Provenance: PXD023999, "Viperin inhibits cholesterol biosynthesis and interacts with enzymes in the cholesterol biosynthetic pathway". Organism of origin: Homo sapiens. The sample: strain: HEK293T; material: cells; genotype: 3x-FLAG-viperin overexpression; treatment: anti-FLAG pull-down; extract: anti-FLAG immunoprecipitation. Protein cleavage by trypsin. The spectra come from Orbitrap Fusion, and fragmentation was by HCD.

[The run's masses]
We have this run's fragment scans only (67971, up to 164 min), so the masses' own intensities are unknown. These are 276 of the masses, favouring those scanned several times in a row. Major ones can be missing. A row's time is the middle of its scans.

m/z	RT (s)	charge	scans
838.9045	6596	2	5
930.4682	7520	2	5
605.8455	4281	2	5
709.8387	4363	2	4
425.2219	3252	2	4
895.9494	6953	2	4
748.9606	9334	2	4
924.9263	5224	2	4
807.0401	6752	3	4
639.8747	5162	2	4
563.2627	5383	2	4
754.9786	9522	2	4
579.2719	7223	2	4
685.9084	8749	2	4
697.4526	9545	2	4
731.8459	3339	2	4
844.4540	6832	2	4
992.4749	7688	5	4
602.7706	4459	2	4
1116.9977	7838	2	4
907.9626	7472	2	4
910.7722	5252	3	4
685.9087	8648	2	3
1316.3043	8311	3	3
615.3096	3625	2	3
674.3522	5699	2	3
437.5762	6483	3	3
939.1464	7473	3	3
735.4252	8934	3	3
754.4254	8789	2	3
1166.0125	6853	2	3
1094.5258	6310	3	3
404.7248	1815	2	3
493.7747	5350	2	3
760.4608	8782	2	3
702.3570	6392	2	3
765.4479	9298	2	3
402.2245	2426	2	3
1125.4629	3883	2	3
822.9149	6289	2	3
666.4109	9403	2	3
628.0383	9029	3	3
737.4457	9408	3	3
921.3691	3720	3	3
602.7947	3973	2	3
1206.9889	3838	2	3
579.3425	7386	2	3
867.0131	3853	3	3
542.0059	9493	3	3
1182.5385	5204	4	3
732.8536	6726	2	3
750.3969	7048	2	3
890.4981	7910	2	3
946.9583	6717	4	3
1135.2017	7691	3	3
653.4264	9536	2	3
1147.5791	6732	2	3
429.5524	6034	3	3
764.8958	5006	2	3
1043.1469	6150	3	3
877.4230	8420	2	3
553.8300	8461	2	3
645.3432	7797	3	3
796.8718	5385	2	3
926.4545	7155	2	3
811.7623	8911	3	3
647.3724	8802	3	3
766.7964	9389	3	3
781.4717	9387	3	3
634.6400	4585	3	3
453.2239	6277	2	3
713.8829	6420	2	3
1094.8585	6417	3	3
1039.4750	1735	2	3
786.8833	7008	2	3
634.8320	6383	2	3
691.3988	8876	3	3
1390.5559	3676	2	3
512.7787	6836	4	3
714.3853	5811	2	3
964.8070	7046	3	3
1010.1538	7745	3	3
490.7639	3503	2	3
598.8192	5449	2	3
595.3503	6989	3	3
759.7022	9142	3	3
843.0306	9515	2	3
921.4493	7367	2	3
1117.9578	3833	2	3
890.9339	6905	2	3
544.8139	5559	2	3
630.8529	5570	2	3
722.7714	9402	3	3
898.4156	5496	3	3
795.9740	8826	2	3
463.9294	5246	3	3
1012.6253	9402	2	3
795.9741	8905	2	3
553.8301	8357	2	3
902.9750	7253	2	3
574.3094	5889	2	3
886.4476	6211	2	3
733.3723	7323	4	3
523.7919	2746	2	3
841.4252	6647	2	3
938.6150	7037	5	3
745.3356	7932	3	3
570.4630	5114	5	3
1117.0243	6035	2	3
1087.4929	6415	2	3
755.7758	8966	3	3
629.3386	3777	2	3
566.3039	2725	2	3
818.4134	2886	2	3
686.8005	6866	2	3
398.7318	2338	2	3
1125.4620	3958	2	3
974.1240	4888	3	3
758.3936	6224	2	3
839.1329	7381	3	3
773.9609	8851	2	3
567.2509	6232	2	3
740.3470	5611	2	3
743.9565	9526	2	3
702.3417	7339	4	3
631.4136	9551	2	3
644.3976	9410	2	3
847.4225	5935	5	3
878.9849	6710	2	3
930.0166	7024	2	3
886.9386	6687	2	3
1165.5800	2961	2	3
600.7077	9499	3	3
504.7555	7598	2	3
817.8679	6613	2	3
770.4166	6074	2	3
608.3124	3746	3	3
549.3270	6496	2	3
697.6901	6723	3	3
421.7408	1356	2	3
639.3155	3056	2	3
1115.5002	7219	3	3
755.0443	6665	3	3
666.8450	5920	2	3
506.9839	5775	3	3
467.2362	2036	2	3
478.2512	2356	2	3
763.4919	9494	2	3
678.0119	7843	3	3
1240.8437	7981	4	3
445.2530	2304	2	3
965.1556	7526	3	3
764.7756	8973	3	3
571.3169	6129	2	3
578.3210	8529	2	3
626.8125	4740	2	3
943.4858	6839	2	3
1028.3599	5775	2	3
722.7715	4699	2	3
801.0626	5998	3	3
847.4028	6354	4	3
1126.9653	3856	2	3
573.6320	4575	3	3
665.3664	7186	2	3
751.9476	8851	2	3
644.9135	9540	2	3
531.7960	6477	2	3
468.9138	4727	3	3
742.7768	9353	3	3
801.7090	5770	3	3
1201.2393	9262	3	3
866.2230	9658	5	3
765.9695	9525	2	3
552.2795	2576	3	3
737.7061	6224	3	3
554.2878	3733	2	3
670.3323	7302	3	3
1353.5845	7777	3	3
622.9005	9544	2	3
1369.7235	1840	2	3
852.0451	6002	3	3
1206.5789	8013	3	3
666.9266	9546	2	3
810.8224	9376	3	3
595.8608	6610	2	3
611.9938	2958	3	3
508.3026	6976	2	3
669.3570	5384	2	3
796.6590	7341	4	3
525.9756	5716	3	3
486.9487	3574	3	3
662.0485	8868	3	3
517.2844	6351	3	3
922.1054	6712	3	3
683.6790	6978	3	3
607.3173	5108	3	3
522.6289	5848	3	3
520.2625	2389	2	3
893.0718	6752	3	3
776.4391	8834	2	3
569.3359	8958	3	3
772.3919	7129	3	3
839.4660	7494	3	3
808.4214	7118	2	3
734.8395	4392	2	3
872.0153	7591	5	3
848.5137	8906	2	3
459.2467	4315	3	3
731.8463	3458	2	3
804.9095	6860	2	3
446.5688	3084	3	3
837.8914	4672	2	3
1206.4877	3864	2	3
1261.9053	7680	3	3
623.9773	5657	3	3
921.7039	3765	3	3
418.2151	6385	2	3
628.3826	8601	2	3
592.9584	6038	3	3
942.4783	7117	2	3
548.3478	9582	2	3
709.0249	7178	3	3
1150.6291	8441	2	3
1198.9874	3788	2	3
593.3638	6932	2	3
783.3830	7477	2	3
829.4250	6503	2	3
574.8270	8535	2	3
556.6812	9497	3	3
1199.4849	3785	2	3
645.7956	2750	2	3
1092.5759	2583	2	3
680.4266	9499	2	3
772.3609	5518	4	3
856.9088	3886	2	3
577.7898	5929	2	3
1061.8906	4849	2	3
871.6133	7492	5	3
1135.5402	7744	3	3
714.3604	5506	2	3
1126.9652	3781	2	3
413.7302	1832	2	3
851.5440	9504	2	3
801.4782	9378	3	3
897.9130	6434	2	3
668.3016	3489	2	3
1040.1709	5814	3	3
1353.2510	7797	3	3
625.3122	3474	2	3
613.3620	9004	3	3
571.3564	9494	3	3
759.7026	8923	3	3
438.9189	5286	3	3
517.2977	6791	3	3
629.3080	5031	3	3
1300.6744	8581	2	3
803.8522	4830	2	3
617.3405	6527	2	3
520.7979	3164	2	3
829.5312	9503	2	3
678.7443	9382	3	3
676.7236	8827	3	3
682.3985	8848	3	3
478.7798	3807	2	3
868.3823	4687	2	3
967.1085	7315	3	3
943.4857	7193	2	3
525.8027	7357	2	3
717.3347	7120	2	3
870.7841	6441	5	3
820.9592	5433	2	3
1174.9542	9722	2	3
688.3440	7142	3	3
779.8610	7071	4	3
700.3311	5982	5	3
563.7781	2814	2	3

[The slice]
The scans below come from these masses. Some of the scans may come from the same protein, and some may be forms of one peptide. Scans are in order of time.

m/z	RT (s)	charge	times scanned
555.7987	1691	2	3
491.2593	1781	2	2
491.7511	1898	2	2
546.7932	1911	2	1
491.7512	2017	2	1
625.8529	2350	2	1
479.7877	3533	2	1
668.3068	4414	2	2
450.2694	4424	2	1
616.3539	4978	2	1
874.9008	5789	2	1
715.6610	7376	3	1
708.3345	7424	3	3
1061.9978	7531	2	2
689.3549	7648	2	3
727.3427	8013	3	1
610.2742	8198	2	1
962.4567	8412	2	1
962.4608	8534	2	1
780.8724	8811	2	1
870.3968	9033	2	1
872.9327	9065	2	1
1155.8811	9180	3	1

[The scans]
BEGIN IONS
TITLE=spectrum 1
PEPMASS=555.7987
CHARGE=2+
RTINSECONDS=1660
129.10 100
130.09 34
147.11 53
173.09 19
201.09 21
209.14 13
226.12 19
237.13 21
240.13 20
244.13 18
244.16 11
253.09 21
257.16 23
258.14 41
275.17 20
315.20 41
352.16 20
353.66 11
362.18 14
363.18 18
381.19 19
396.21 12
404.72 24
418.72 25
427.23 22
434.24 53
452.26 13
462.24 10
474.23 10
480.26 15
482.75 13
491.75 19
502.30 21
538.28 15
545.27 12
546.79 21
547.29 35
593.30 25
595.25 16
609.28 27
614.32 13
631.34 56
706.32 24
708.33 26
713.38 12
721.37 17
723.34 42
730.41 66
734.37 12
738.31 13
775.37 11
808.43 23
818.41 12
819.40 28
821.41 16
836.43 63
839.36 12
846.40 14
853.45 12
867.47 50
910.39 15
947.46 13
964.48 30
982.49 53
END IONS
What each peak is:
129.10,y_1-H2O
730.41,y_6
836.43,b_7
631.34,y_5
147.11,y_1
982.49,y_8
434.24,y_7 2+
867.47,y_7
723.34,b_6
258.14,y_2-NH3
547.29,precursor-NH3 2+
130.09,y_1-NH3
964.48,b_8
819.40,b_7-NH3
418.72,b_7 2+
706.32,b_6-NH3
257.16,y_2-H2O
808.43,a_7
546.79,precursor-H2O 2+
253.09,int. N[Deamidated]H
237.13,int. HV
502.30,y_4
275.17,y_2
352.16,int. N[Deamidated]HV
491.75,y_8 2+
381.19,b_3
226.12,b_2-H2O
363.18,b_3-H2O
244.13,b_2
480.26,b_4
362.18,b_6 2+
614.32,y_5-NH3
209.14,int. HV-CO
452.26,a_4
947.46,b_8-NH3
482.75,b_8 2+
818.41,b_7-H2O
713.38,y_6-NH3
353.66,b_6-NH3 2+
474.23,b_8-NH3 2+
462.24,b_4-H2O
Best hit: KN[Deamidated]HVENLQK (prob. 99%)

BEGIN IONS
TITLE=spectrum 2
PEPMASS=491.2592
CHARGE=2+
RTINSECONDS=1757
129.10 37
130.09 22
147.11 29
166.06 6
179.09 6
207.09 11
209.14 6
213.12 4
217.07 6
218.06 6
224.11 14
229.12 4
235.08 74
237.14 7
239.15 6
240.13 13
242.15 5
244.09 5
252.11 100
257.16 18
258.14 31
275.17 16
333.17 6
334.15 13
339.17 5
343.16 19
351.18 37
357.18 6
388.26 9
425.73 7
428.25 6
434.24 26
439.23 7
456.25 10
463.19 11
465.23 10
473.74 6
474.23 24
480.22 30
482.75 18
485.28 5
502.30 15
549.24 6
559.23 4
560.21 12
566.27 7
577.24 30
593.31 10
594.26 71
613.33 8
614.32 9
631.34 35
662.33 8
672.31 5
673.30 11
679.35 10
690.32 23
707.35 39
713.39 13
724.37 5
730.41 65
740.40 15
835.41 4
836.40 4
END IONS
Compared with scan 1, the neutral mass is about 129.08 Da lighter. The peaks in common include that scan's y_1, y_2, y_4, y_5, y_6 and y_7 2+. Shifted by that mass: scan 1's b_3 to 252.11 (b_2 here), b_4 to 351.18 (b_3 here), b_6 to 594.26 (b_5 here), b_7 to 707.35 (b_6 here), b_8 to 835.41 (b_7 here).
What each peak is:
252.11,b_2
235.08,b_2-NH3
594.26,b_5
730.41,y_6
707.35,b_6
129.10,y_1-H2O
351.18,b_3
631.34,y_5
258.14,y_2-NH3
480.22,b_4
577.24,b_5-NH3
147.11,y_1
434.24,y_7 2+
690.32,b_6-NH3
130.09,y_1-NH3
343.16,int. VEN
257.16,y_2-H2O
482.75,precursor-NH3 2+
275.17,y_2
502.30,y_4
224.11,a_2
713.39,y_6-NH3
334.15,b_3-NH3
463.19,b_4-NH3
456.25,int. VENL
679.35,a_6
388.26,y_3
614.32,y_5-NH3
613.33,y_5-H2O
237.14,int. HV
566.27,a_5
425.73,y_7-NH3 2+
333.17,b_3-H2O
209.14,int. HV-CO
357.18,int. ENL
339.17,int. ENL-H2O
244.09,int. EN
242.15,int. LQ
835.41,b_7
229.12,int. VE
Best hit: NHVENLQK (prob. 99%)

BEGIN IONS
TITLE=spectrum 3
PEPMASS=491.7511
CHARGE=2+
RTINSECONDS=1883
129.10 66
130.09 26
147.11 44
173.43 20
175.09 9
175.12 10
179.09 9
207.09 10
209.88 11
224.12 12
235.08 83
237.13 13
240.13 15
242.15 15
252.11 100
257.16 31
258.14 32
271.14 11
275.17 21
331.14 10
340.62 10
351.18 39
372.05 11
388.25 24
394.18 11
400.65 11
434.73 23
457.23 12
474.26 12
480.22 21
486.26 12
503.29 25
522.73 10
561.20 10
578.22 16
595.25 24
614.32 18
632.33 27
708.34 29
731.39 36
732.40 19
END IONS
Compared with scan 2, this peptide measures about 0.98 Da heavier. The peaks in common include scan 2's b_2, b_3, b_4, y_1, y_2 and y_3. Moved by the same mass: scan 2's b_5 to 595.25, b_6 to 708.34, y_4 to 503.29, y_5 to 632.33, y_6 to 731.39.
What each peak is:
252.11,b_2
235.08,b_2-NH3
129.10,y_1-H2O
147.11,y_1
351.18,b_3
731.39,y_6
258.14,y_2-NH3
257.16,y_2-H2O
708.34,b_6
632.33,y_5
130.09,y_1-NH3
503.29,y_4
388.25,y_3
595.25,b_5
434.73,y_7 2+
480.22,b_4
275.17,y_2
614.32,y_5-H2O
578.22,b_5-NH3
242.15,int. LQ
237.13,int. HV
486.26,y_4-NH3
224.12,a_2
Best hit: NHVEN[Deamidated]LQK (prob. 99%)

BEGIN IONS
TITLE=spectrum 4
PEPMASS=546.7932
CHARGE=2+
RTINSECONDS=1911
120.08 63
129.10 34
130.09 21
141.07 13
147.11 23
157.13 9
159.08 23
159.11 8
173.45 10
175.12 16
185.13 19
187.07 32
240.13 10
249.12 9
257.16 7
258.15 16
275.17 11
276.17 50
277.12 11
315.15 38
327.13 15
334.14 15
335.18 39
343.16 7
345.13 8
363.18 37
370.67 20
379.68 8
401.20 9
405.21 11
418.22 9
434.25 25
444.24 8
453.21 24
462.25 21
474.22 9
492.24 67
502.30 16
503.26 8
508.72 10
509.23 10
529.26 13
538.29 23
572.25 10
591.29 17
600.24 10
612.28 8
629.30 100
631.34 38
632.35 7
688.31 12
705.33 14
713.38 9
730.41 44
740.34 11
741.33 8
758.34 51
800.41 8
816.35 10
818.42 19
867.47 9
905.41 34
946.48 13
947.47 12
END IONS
Against scan 1, the neutral mass is about 18.01 Da lighter. Recurring here: that scan's y_1, y_2, y_4, y_5, y_6 and y_7. Moved by the same mass: that scan's b_3 to 363.18, b_4 to 462.25, b_6 to 705.33, b_7 to 818.42, b_8 to 946.48.
What each peak is:
730.41,y_6
335.18,a_3
631.34,y_5
363.18,b_3
129.10,y_1-H2O
434.25,a_4
147.11,y_1
538.29,precursor-NH3 2+
130.09,y_1-NH3
462.25,b_4
818.42,b_7
591.29,b_5
502.30,y_4
258.15,y_2-NH3
705.33,b_6
946.48,b_8
688.31,b_6-NH3
947.47,y_8-NH3
275.17,y_2
401.20,b_7-NH3 2+
867.47,y_7
713.38,y_6-NH3
800.41,b_7-H2O
444.24,b_4-H2O
257.16,y_2-H2O
343.16,int. VEN
Best hit: KN[Ammonia-loss]HVENLQK (prob. 75%) / other (prob. 25%)

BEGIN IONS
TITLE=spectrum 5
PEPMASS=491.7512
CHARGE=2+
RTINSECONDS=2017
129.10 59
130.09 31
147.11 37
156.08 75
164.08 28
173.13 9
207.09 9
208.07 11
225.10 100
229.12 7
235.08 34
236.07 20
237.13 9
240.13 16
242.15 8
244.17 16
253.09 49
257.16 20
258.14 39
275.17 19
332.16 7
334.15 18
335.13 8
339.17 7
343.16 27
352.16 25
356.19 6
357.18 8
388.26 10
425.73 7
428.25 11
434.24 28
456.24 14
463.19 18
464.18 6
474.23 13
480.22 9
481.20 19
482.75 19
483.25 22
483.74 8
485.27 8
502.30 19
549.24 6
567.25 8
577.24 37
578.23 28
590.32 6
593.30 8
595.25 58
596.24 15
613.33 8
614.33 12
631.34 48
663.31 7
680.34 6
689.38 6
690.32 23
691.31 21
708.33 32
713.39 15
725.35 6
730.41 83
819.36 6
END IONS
Same precursor as scan 3, but 2 min later. A modification may sit on another residue here, which would move the fragments between the two sites. The peaks in common include scan 3's b_5, b_6, y_1, y_2 and y_3.
What each peak is:
225.10,a_2
730.41,y_6
129.10,y_1-H2O
595.25,b_5
253.09,b_2
631.34,y_5
258.14,y_2-NH3
577.24,b_5-H2O
147.11,y_1
235.08,b_2-H2O
708.33,b_6
130.09,y_1-NH3
578.23,b_5-NH3
434.24,y_7 2+
343.16,int. VEN
352.16,b_3
690.32,b_6-H2O
483.25,precursor-H2O 2+ 13C
236.07,b_2-NH3
257.16,y_2-H2O
502.30,y_4
275.17,y_2
482.75,precursor-H2O 2+
481.20,b_4
334.15,b_3-H2O
463.19,b_4-H2O
713.39,y_6-NH3
456.24,int. VENL
388.26,y_3
480.22,int. HVEN
237.13,int. HV
567.25,a_5
335.13,b_3-NH3
613.33,y_5-H2O
485.27,y_4-NH3
242.15,int. LQ
357.18,int. ENL
339.17,int. ENL-H2O
229.12,int. VE
425.73,y_7-NH3 2+
819.36,b_7-NH3
356.19,int. NLQ
680.34,a_6
Best hit: N[Deamidated]HVENLQK (prob. 99%)

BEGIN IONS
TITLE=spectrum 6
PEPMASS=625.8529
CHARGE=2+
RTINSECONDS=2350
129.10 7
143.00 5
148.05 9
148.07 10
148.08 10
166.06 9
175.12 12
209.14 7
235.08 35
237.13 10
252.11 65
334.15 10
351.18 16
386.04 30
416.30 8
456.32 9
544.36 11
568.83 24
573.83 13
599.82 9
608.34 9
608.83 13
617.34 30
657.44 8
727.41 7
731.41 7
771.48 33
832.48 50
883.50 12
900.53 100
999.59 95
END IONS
Compared with scan 2, this peptide measures about 269.19 Da heavier. Recurring here: that scan's b_2 and b_3. Shifted by that mass: that scan's y_1 to 416.30 (y_3 here), y_2 to 544.36 (y_4 here), y_3 to 657.44 (y_5 here), y_4 to 771.48 (y_6 here), y_5 to 900.53 (y_7 here).
What each peak is:
900.53,y_7
999.59,y_8
252.11,b_2
235.08,b_2-NH3
771.48,y_6
617.34,precursor-NH3 2+
568.83,y_9 2+
351.18,b_3
883.50,y_7-NH3
175.12,y_1
544.36,y_4
237.13,int. HV
334.15,b_3-NH3
416.30,y_3
657.44,y_5
209.14,int. HV-CO
Best hit: NHVENLQKLR (prob. 99%)

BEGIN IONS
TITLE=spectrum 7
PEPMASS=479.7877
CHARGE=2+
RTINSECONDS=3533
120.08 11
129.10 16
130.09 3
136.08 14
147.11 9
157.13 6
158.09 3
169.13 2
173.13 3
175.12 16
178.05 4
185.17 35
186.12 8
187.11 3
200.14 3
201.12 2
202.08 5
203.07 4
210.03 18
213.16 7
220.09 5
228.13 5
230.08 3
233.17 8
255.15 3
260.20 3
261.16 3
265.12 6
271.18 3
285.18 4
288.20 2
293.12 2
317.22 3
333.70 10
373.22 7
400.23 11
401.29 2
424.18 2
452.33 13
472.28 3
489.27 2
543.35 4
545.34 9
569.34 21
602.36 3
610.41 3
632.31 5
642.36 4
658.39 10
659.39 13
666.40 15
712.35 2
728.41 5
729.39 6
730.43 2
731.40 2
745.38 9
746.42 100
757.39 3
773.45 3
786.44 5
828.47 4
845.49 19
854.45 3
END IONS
What each peak is:
746.42,y_7
185.17,a_2
845.49,y_8
175.12,y_1
659.39,y_6
545.34,y_5
213.16,b_2
729.39,y_7-NH3
202.08,int. SN
728.41,y_7-H2O
828.47,y_8-NH3
642.36,y_6-NH3
271.18,y_2-NH3
187.11,int. VS
158.09,y_1-NH3
173.13,int. SL-CO
201.12,int. SL
401.29,y_3
288.20,y_2
Best hit: IVSNGSLIR (prob. 99%)

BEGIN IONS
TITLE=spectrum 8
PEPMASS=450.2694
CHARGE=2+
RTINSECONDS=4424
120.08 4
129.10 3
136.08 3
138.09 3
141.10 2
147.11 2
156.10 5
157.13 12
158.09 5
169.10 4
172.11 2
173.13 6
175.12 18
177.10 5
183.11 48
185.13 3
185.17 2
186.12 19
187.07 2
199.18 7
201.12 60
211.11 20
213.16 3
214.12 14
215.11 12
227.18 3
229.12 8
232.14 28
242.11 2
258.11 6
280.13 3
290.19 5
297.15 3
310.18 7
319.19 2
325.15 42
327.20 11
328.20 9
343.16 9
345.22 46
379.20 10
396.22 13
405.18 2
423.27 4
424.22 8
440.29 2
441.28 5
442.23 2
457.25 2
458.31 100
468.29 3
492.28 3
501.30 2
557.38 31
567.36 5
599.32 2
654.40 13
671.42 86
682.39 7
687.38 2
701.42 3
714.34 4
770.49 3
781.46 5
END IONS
What each peak is:
458.31,y_4
671.42,y_6
201.12,a_2
345.22,y_3
325.15,b_3-H2O
557.38,y_5
232.14,y_2
211.11,b_2-H2O
186.12,int. VN-CO
175.12,y_1
214.12,int. VN
654.40,y_6-NH3
215.11,y_2-NH3
327.20,int. NVL
328.20,y_3-NH3
343.16,b_3
229.12,b_2
424.22,b_4-H2O
199.18,int. LI-CO
158.09,y_1-NH3
441.28,y_4-NH3
227.18,int. LI
770.49,y_7
213.16,int. VL
185.17,int. VL-CO
442.23,b_4
Best hit: EVNVLIGR (prob. 99%)

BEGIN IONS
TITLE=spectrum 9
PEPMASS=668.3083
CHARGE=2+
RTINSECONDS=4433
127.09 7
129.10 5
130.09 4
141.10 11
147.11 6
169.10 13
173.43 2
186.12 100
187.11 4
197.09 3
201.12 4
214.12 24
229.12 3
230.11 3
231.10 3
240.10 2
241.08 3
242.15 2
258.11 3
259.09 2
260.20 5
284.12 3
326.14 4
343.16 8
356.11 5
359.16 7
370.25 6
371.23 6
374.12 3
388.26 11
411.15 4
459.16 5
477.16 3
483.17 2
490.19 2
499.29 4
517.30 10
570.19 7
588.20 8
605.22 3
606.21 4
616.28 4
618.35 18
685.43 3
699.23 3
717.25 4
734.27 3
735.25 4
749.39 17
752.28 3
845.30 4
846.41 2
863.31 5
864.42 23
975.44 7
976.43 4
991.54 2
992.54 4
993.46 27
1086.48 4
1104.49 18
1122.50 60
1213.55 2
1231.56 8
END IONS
What each peak is:
186.12,a_2
1122.50,y_9
993.46,y_8
214.12,b_2
864.42,y_7
618.35,y_5
1104.49,y_9-H2O
749.39,y_6
388.26,y_3
517.30,y_4
343.16,b_3
359.16,int. TEQ
975.44,y_8-H2O
371.23,y_3-NH3
370.25,y_3-H2O
147.11,y_1
129.10,y_1-H2O
260.20,y_2
356.11,int. EED-H2O
326.14,b_3-NH3
201.12,int. VE-CO
976.43,y_8-NH3
499.29,y_4-H2O
130.09,y_1-NH3
374.12,int. EED
241.08,int. EE-H2O
477.16,int. EDMT
258.11,int. EQ
231.10,int. TE
197.09,b_2-NH3
230.11,int. EQ-CO
229.12,int. VE
490.19,int. MTEQ
242.15,int. QI
259.09,int. EE
240.10,int. EQ-H2O
846.41,y_7-H2O
Best hit: NVEEDMTEQIK (prob. 99%)

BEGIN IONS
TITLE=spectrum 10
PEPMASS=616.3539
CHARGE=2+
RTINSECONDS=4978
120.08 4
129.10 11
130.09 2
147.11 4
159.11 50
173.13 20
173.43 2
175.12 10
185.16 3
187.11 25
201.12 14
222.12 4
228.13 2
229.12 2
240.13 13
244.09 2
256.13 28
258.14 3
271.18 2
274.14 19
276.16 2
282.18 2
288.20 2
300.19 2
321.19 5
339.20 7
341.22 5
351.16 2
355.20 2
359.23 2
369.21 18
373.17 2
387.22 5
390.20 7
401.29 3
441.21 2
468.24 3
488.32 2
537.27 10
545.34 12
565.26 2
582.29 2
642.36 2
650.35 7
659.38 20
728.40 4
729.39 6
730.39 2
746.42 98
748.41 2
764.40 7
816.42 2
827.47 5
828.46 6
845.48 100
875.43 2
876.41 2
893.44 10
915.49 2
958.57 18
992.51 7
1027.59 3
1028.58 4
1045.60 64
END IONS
Compared with scan 7, the neutral mass is about 273.13 Da heavier. The peaks in common include scan 7's y_1, y_2, y_3, y_5, y_6, y_7 and y_8.
What each peak is:
845.48,y_8
746.42,y_7
1045.60,y_10
159.11,a_2
256.13,b_3-H2O
187.11,b_2
173.13,int. SI-CO
659.38,y_6
274.14,b_3
958.57,y_9
369.21,b_4-H2O
201.12,int. SI
240.13,int. GSL-H2O
545.34,y_5
175.12,y_1
828.46,y_8-NH3
729.39,y_7-NH3
387.22,b_4
321.19,y_6-H2O 2+
827.47,y_8-H2O
728.40,y_7-H2O
1027.59,y_10-H2O
258.14,int. GSL
401.29,y_3
300.19,int. VSI
282.18,int. VSI-H2O
288.20,y_2
359.23,a_4
488.32,y_4
271.18,y_2-NH3
642.36,y_6-NH3
Best hit: SVSIVSNGSLIR (prob. 99%)

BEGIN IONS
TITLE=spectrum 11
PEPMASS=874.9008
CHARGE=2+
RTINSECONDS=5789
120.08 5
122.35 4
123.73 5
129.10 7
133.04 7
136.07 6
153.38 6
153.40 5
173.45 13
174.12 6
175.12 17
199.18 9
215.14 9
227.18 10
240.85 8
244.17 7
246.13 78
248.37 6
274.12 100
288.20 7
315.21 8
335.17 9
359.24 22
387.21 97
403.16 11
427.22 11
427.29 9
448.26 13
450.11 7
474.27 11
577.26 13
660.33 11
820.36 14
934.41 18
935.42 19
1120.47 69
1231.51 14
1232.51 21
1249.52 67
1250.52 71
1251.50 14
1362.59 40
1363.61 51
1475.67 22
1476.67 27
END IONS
What each peak is:
274.12,b_2
387.21,b_3
246.13,a_2
1250.52,y_11 13C
1120.47,y_10
1249.52,y_11
1362.59,y_12
1476.67,y_13 13C
359.24,y_3
1475.67,y_13
1232.51,y_11-H2O 13C
935.42,y_8 13C
934.41,y_8
175.12,y_1
820.36,y_7
1231.51,y_11-H2O
474.27,y_4
660.33,y_6
227.18,int. LL
199.18,int. LL-CO
288.20,y_2
133.04,a_1
Best hit: C[Carbamidomethyl]LLIEGENC[Carbamidomethyl]GEDALR (prob. 99%)

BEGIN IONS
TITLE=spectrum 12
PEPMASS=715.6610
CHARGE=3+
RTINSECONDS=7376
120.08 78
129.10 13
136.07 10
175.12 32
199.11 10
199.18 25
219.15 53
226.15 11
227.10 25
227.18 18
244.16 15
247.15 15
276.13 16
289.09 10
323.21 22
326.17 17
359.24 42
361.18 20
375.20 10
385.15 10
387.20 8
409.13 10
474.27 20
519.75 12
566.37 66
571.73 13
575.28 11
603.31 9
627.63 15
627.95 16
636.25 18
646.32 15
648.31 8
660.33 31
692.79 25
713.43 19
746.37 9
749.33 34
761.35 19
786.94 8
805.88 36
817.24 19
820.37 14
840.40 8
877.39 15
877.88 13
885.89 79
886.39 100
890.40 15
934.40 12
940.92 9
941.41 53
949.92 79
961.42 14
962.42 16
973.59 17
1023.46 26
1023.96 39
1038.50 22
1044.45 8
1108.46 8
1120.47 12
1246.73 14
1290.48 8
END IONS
Compared with scan 11, the neutral mass is about 396.17 Da heavier. Recurring here: scan 11's y_1, y_3, y_4, y_6, y_7 and y_8.
What each peak is:
886.39,y_15 2+ 13C
949.92,y_16 2+
885.89,y_15 2+
120.08,imm. F
219.15,a_2
941.41,y_16-NH3 2+
359.24,y_3
1023.96,y_17 2+ 13C
805.88,y_14 2+
749.33,y_13 2+
175.12,y_1
660.33,y_6
1023.46,y_17 2+
692.79,y_12 2+
199.18,int. LL-CO
474.27,y_4
227.18,int. LL
636.25,y_11 2+
276.13,int. FQ
247.15,b_2
877.39,y_15-NH3 2+
820.37,y_7
571.73,y_10 2+
934.40,y_8
375.20,b_3
289.09,int. QC[Carbamidomethyl]
940.92,y_16-H2O 2+
603.31,y_5
387.20,int. C[Carbamidomethyl]LL
Best hit: VFQC[Carbamidomethyl]LLIEGENC[Carbamidomethyl]GEDALR, carrying a sodium ion in place of a proton (+21.982 Da) at an undetermined site (prob. 90%)

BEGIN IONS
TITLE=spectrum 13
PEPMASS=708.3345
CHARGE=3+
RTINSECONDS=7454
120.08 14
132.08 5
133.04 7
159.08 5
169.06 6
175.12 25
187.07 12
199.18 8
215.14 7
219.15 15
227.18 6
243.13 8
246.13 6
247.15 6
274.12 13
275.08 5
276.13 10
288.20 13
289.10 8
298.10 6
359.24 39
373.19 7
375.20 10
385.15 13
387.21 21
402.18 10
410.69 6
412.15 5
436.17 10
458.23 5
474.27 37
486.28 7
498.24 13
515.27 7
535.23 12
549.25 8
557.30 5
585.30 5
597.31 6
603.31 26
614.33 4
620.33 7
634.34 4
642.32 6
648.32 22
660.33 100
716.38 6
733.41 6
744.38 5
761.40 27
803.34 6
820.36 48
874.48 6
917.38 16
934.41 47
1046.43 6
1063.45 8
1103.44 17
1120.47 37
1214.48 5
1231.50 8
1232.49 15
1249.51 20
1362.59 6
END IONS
Compared with scan 12, this peptide measures about 21.98 Da lighter. The peaks in common include scan 12's b_3, y_1, y_3, y_4, y_5, y_6, y_7 and y_8.
What each peak is:
660.33,y_6
820.36,y_7
934.41,y_8
359.24,y_3
474.27,y_4
1120.47,y_10
761.40,b_6
603.31,y_5
175.12,y_1
648.32,b_5
387.21,int. C[Carbamidomethyl]LL
1249.51,y_11
1103.44,y_10-NH3
917.38,y_8-NH3
1232.49,y_11-NH3
219.15,a_2
120.08,imm. F
274.12,int. C[Carbamidomethyl]L
288.20,y_2
535.23,b_4
187.07,int. EG
402.18,int. QC[Carbamidomethyl]L
276.13,int. FQ
436.17,int. FQC[Carbamidomethyl]
375.20,b_3
199.18,int. LL-CO
1063.45,y_9
549.25,int. FQC[Carbamidomethyl]L
1231.50,y_11-H2O
289.10,int. QC[Carbamidomethyl]
243.13,int. IE
515.27,int. QC[Carbamidomethyl]LL
215.14,int. IE-CO
620.33,a_5
133.04,imm. C(cam)
247.15,b_2
874.48,b_7
169.06,int. EG-H2O
1362.59,y_12
246.13,int. C[Carbamidomethyl]L-CO
803.34,y_7-NH3
1046.43,y_9-NH3
733.41,a_6
227.18,int. LL
642.32,y_6-H2O
410.69,y_7 2+
585.30,y_5-H2O
159.08,int. EG-CO
275.08,int. NC[Carbamidomethyl]
744.38,b_6-NH3
Best hit: VFQC[Carbamidomethyl]LLIEGENC[Carbamidomethyl]GEDALR (prob. 99%)

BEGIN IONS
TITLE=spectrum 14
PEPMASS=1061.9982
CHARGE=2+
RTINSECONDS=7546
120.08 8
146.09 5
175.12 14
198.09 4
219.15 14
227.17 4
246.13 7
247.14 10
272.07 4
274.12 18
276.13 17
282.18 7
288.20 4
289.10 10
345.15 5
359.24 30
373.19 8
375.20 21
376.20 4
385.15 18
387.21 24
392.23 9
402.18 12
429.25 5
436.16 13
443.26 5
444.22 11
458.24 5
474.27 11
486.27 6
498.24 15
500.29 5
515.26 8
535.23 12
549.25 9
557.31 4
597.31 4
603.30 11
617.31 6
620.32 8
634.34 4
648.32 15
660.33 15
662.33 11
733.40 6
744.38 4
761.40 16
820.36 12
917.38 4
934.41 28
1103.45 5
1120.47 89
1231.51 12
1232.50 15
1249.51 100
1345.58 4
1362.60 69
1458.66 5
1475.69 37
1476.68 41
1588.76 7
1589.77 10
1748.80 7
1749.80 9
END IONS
Same neutral mass as scan 13, at another charge, but 2 min later. The peaks in common include that scan's y_3, y_4, y_6, y_7, y_8, y_10, y_11 and y_12.
What each peak is:
1249.51,y_11
1120.47,y_10
1362.60,y_12
1475.69,y_13
359.24,y_3
934.41,y_8
387.21,int. C[Carbamidomethyl]LL
375.20,b_3
274.12,int. C[Carbamidomethyl]L
276.13,int. FQ
761.40,b_6
648.32,b_5
660.33,y_6
219.15,a_2
175.12,y_1
436.16,int. FQC[Carbamidomethyl]
1231.51,y_11-H2O
535.23,b_4
402.18,int. QC[Carbamidomethyl]L
820.36,y_7
474.27,y_4
289.10,int. QC[Carbamidomethyl]
1589.77,y_14 13C
247.14,b_2
1749.80,y_15 13C
549.25,int. FQC[Carbamidomethyl]L
515.26,int. QC[Carbamidomethyl]LL
120.08,imm. F
620.32,a_5
246.13,int. C[Carbamidomethyl]L-CO
1588.76,y_14
1748.80,y_15
1103.45,y_10-NH3
1458.66,y_13-NH3
500.29,int. C[Carbamidomethyl]LLI
917.38,y_8-NH3
1345.58,y_12-NH3
288.20,y_2
744.38,b_6-NH3
227.17,int. LL
Best hit: VFQC[Carbamidomethyl]LLIEGENC[Carbamidomethyl]GEDALR (prob. 99%)

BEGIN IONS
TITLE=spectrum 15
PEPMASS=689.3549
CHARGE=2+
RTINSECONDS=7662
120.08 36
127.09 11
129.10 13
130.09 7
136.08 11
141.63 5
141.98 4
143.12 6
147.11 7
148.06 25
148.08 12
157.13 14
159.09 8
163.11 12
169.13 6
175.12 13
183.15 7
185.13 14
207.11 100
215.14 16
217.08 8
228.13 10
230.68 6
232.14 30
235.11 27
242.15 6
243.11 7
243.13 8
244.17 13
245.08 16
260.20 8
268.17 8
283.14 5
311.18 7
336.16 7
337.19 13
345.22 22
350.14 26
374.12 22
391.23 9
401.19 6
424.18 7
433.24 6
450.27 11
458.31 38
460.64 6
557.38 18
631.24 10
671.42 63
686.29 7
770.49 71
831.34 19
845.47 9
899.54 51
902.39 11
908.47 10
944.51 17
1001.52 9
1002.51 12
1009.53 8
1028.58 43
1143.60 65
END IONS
Compared with scan 8, this peptide measures about 478.17 Da heavier. The peaks in common include scan 8's y_1, y_2, y_3, y_4, y_5, y_6 and y_7.
What each peak is:
207.11,a_2
770.49,y_7
1143.60,y_10
671.42,y_6
899.54,y_8
1028.58,y_9
458.31,y_4
120.08,imm. F
232.14,y_2
235.11,b_2
350.14,b_3
374.12,int. DEE
345.22,y_3
557.38,y_5
245.08,int. DE
175.12,y_1
450.27,y_8 2+
902.39,b_8-H2O
217.08,int. DE-CO
Best hit: SFDEEVNVLIGR (prob. 99%)

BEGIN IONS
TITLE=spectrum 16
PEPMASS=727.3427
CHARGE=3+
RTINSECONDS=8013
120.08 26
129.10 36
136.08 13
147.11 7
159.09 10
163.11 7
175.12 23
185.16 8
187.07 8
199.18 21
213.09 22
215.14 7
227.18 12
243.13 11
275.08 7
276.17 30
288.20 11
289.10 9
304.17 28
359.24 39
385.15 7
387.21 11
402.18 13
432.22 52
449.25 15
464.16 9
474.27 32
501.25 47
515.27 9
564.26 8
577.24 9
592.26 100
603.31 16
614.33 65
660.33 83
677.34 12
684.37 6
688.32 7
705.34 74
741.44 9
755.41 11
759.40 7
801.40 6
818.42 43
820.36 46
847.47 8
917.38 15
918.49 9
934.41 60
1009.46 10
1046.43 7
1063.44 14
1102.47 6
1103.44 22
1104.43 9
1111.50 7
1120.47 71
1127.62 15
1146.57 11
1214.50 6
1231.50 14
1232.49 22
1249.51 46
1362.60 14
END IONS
Against scan 14, this peptide measures about 57.02 Da heavier. The peaks in common include scan 14's y_3, y_4, y_6, y_7, y_8, y_10, y_11 and y_12. Shifted by that mass: that scan's b_2 to 304.17, b_3 to 432.22, b_4 to 592.26, b_5 to 705.34, b_6 to 818.42.
What each peak is:
592.26,b_4
660.33,y_6
705.34,b_5
1120.47,y_10
934.41,y_8
432.22,b_3
1249.51,y_11
820.36,y_7
818.42,b_6
359.24,y_3
129.10,a_1
474.27,y_4
276.17,a_2
304.17,b_2
120.08,imm. F
175.12,y_1
1232.49,y_11-NH3
1103.44,y_10-NH3
199.18,int. LL-CO
603.31,y_5
917.38,y_8-NH3
1063.44,y_9
1231.50,y_11-H2O
1362.60,y_12
402.18,int. QC[Carbamidomethyl]L
227.18,int. LL
677.34,a_5
288.20,y_2
387.21,int. C[Carbamidomethyl]LL
243.13,int. IE
289.10,int. QC[Carbamidomethyl]
515.27,int. QC[Carbamidomethyl]LL
564.26,a_4
187.07,int. EG
215.14,int. IE-CO
1046.43,y_9-NH3
275.08,int. NC[Carbamidomethyl]
688.32,b_5-NH3
801.40,b_6-NH3
1102.47,y_10-H2O
Best hit: [Carbamidomethyl]-VFQC[Carbamidomethyl]LLIEGENC[Carbamidomethyl]GEDALR (prob. 70%) / other (prob. 30%)

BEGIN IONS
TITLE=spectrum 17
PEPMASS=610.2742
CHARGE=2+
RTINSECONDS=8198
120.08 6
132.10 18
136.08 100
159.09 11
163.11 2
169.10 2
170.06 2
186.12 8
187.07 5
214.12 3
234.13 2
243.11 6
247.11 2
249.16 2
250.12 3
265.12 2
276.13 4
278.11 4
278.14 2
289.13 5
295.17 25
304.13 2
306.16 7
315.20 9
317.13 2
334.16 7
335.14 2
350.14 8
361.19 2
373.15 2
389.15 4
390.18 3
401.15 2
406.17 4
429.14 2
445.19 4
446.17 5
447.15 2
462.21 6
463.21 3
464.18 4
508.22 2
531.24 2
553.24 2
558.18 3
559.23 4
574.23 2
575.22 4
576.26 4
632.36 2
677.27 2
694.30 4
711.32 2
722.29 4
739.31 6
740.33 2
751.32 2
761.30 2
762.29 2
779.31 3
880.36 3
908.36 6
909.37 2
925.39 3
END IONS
What each peak is:
136.08,imm. Y
295.17,y_2
132.10,y_1
159.09,imm. W
350.14,int. YGE
306.16,a_2
334.16,b_2
462.21,b_3
120.08,imm. F
908.36,b_7-NH3
243.11,int. QN
739.31,b_5
187.07,int. GE
722.29,b_5-NH3
576.26,b_4
559.23,b_4-NH3
276.13,int. FQ
464.18,int. NYGE
278.11,int. NY
445.19,b_3-NH3
406.17,int. QNY
390.18,int. FQN
779.31,b_6-NH3
925.39,b_7
250.12,int. NY-CO
553.24,int. FQNY
335.14,int. NYG
740.33,y_6-H2O
Best hit: WFQNYGEYL (prob. 99%)

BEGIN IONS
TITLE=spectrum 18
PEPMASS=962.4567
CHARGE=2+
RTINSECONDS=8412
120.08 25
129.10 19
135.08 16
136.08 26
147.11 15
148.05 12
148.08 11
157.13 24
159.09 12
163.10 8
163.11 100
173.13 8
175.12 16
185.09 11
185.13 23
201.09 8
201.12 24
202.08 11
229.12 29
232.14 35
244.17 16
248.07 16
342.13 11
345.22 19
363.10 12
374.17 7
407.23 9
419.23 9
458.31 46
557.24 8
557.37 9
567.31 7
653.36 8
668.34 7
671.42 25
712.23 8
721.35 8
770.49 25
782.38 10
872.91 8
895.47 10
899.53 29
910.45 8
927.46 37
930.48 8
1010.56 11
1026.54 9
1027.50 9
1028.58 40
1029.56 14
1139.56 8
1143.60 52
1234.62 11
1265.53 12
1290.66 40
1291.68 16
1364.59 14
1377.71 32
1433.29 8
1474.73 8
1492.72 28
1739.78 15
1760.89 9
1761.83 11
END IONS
Relative to scan 15, this peptide measures about 546.20 Da heavier. The peaks in common include scan 15's y_3, y_4, y_5, y_6, y_7, y_8, y_9 and y_10.
What each peak is:
1143.60,y_10
458.31,y_4
1028.58,y_9
1290.66,y_11
232.14,y_2
1377.71,y_12
899.53,y_8
229.12,int. EV
1492.72,y_13
770.49,y_7
120.08,imm. F
671.42,y_6
157.13,a_2
201.12,int. IS
185.13,b_2
345.22,y_3
175.12,y_1
244.17,a_3
248.07,int. SC[Carbamidomethyl]
1739.78,y_15
363.10,int. SC[Carbamidomethyl]D
1010.56,y_9-H2O
557.37,y_5
173.13,int. IS-CO
1474.73,y_13-H2O
Best hit: AISC[Carbamidomethyl]DSFDEEVNVLIGR (prob. 99%)

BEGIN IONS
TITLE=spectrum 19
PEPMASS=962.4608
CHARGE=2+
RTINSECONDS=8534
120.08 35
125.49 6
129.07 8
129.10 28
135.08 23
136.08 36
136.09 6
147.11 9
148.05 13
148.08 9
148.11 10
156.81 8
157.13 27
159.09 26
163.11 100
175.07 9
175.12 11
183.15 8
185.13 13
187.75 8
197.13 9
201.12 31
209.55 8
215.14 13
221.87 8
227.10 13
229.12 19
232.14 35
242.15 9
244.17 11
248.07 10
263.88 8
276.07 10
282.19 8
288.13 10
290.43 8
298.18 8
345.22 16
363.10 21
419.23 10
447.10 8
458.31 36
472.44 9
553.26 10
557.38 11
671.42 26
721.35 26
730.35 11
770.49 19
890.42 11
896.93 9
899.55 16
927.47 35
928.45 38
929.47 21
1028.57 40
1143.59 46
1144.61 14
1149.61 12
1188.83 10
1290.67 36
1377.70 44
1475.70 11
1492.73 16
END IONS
The same precursor as scan 18, but 2 min later. The peaks in common include that scan's y_6, y_7, y_8, y_9, y_10, y_11, y_12 and y_13.
What each peak is:
1143.59,y_10
1377.70,y_12
1028.57,y_9
1290.67,y_11
458.31,y_4
120.08,imm. F
232.14,y_2
157.13,a_2
671.42,y_6
363.10,int. SC[Carbamidomethyl]D
770.49,y_7
1492.73,y_13
345.22,y_3
899.55,y_8
185.13,b_2
1475.70,y_13-NH3
244.17,a_3
175.12,y_1
557.38,y_5
Best hit: AISC[Carbamidomethyl]DSFDEEVNVLIGR (prob. 99%)

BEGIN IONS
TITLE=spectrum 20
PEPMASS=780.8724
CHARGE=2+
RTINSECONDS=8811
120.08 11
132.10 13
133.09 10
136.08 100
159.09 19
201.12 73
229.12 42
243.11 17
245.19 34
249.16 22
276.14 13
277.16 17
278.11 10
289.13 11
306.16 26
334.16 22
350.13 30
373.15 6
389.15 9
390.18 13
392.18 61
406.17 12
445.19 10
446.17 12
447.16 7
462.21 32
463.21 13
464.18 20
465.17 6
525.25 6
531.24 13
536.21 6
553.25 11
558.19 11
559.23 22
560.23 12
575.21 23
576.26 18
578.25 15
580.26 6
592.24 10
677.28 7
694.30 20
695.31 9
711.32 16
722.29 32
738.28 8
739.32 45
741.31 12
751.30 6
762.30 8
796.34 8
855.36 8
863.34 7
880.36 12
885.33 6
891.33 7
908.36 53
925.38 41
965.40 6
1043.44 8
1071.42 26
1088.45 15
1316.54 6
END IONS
Compared with scan 17, this peptide measures about 341.20 Da heavier. Shared peaks include that scan's b_2, b_3, b_4, b_5, b_7 and y_1.
What each peak is:
136.08,imm. Y
201.12,int. LD-CO
392.18,int. YLD
908.36,b_7-NH3
739.32,b_5
229.12,int. LD
925.38,b_7
245.19,y_2
722.29,b_5-NH3
462.21,b_3
350.13,int. YGE
1071.42,b_8-NH3
306.16,a_2
334.16,b_2
249.16,int. YL-CO
559.23,b_4-NH3
464.18,int. NYGE
159.09,imm. W
576.26,b_4
243.11,int. QN
277.16,int. YL
711.32,a_5
1088.45,b_8
132.10,y_1
390.18,int. FQN
276.14,int. FQ
120.08,imm. F
445.19,b_3-NH3
278.11,int. NY
796.34,b_6
Best hit: WFQNYGEYLDIL (prob. 99%)

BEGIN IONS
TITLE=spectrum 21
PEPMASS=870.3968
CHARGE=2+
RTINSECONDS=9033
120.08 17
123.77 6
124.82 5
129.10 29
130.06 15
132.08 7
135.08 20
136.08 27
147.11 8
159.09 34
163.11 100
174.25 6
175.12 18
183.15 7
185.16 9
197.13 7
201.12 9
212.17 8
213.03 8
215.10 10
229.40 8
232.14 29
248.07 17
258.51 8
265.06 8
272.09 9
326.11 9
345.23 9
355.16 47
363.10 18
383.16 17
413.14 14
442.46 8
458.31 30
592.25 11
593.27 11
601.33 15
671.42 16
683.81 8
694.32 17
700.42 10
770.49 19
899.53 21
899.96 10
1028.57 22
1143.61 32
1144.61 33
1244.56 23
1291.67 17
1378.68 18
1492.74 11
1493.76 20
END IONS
Compared with scan 18, this peptide measures about 184.12 Da lighter. Recurring here: that scan's y_2, y_3, y_4, y_6, y_7, y_8, y_9 and y_10.
What each peak is:
1144.61,y_10 13C
1143.61,y_10
458.31,y_4
232.14,y_2
1028.57,y_9
899.53,y_8
770.49,y_7
363.10,b_3
175.12,y_1
248.07,b_2
120.08,imm. F
671.42,y_6
345.23,y_3
Best hit: SC[Carbamidomethyl]DSFDEEVNVLIGR (prob. 99%)

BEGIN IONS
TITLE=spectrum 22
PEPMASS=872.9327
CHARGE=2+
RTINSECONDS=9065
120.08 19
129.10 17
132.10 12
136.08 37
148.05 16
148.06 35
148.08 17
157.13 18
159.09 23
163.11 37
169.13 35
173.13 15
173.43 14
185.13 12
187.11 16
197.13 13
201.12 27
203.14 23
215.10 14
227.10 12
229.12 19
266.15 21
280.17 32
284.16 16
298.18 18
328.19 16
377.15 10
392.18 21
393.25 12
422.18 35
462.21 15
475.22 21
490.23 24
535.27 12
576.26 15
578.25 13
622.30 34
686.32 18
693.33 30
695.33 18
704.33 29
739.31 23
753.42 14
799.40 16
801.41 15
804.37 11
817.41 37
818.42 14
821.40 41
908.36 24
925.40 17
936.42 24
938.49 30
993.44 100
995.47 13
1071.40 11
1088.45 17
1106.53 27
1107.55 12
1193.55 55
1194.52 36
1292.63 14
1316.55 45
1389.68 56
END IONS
Relative to scan 20, this peptide measures about 184.12 Da heavier. The peaks in common include scan 20's b_3, b_4, b_5, b_7, b_8 and y_1.
What each peak is:
1316.55,b_10
136.08,imm. Y
908.36,b_7-NH3
159.09,imm. W
203.14,y_2
739.31,b_5
120.08,imm. F
925.40,b_7
1088.45,b_8
576.26,b_4
462.21,b_3
132.10,y_1
185.13,y_2-H2O
1071.40,b_8-NH3
Best hit: WFQNYGEYLDILAI (prob. 99%)

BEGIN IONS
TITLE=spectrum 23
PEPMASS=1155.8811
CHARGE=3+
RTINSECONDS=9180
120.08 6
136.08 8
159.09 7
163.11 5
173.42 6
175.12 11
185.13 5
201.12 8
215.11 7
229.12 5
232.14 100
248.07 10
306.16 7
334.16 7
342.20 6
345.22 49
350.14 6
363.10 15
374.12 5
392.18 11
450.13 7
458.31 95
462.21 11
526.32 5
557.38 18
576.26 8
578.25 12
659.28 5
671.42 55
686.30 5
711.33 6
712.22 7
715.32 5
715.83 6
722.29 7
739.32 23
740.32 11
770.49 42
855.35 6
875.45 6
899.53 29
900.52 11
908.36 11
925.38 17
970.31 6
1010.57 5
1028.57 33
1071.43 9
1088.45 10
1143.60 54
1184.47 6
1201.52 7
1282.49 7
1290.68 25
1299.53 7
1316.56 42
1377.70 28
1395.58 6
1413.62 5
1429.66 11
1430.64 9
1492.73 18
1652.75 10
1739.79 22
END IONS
Compared with scan 19, this peptide measures about 1541.71 Da heavier. Recurring here: that scan's y_6, y_7, y_8, y_9, y_10, y_11, y_12 and y_13.
What each peak is:
232.14,y_2
458.31,y_4
671.42,y_6
1143.60,y_10
345.22,y_3
1316.56,b_10
770.49,y_7
1028.57,y_9
899.53,y_8
1377.70,y_12
1290.68,y_11
739.32,b_5
1739.79,y_15
1492.73,y_13
557.38,y_5
925.38,b_7
363.10,int. SC[Carbamidomethyl]D
1429.66,b_11
392.18,int. YLD
908.36,b_7-NH3
175.12,y_1
462.21,b_3
248.07,int. SC[Carbamidomethyl]
1088.45,b_8
1652.75,y_14
1071.43,b_8-NH3
136.08,imm. Y
201.12,int. IS
576.26,b_4
215.11,y_2-NH3
1201.52,b_9
159.09,imm. W
450.13,int. SC[Carbamidomethyl]DS
722.29,b_5-NH3
306.16,a_2
1299.53,b_10-NH3
334.16,b_2
711.33,a_5
350.14,int. YGE
342.20,int. LDI
120.08,imm. F
1010.57,y_9-H2O
185.13,int. LA
229.12,int. LD
374.12,int. DEE
Best hit: WFQNYGEYLDILAISC[Carbamidomethyl]DSFDEEVNVLIGR (prob. 99%)

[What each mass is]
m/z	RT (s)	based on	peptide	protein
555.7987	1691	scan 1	KN[Deamidated]HVENLQK	RSAD2
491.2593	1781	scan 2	NHVENLQK	RSAD2
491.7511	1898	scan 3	NHVEN[Deamidated]LQK	RSAD2
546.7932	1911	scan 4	KN[Ammonia-loss]HVENLQK (uncertain)	RSAD2, if the peptide is right
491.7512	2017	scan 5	N[Deamidated]HVENLQK	RSAD2
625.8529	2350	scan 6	NHVENLQKLR	RSAD2
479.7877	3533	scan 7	IVSNGSLIR	RSAD2
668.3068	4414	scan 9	NVEEDMTEQIK	RSAD2
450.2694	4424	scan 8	EVNVLIGR	RSAD2
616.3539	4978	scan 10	SVSIVSNGSLIR	RSAD2
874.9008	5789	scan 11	C[Carbamidomethyl]LLIEGENC[Carbamidomethyl]GEDALR	RSAD2
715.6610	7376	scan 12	VFQC[Carbamidomethyl]LLIEGENC[Carbamidomethyl]GEDALR with a sodium ion in place of a proton (+21.982 Da) (unlocalised)	RSAD2
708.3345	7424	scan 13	VFQC[Carbamidomethyl]LLIEGENC[Carbamidomethyl]GEDALR	RSAD2
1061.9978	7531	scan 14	VFQC[Carbamidomethyl]LLIEGENC[Carbamidomethyl]GEDALR	RSAD2
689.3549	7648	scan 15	SFDEEVNVLIGR	RSAD2
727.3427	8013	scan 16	[Carbamidomethyl]-VFQC[Carbamidomethyl]LLIEGENC[Carbamidomethyl]GEDALR (uncertain)	RSAD2, if the peptide is right
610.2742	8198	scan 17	WFQNYGEYL	RSAD2
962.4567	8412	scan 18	AISC[Carbamidomethyl]DSFDEEVNVLIGR	RSAD2
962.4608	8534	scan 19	AISC[Carbamidomethyl]DSFDEEVNVLIGR	RSAD2
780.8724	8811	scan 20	WFQNYGEYLDIL	RSAD2
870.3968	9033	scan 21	SC[Carbamidomethyl]DSFDEEVNVLIGR	RSAD2
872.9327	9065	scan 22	WFQNYGEYLDILAI	RSAD2
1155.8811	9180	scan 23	WFQNYGEYLDILAISC[Carbamidomethyl]DSFDEEVNVLIGR	RSAD2

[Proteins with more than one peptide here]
- Scans 1, 2, 3, 5, 6, 7, 8, 9, 10, 11, 12, 13, 14, 15, 17, 18, 19, 20, 21, 22 and 23: 16 peptides of S-adenosylmethionine-dependent nucleotide dehydratase RSAD2 (RSAD2, Q8WXG1). These scans cover residues 151-162, 165-193, 198-208, 228-238 and 247-264 of its 361 residues. Scans 4 and 16 may belong here too.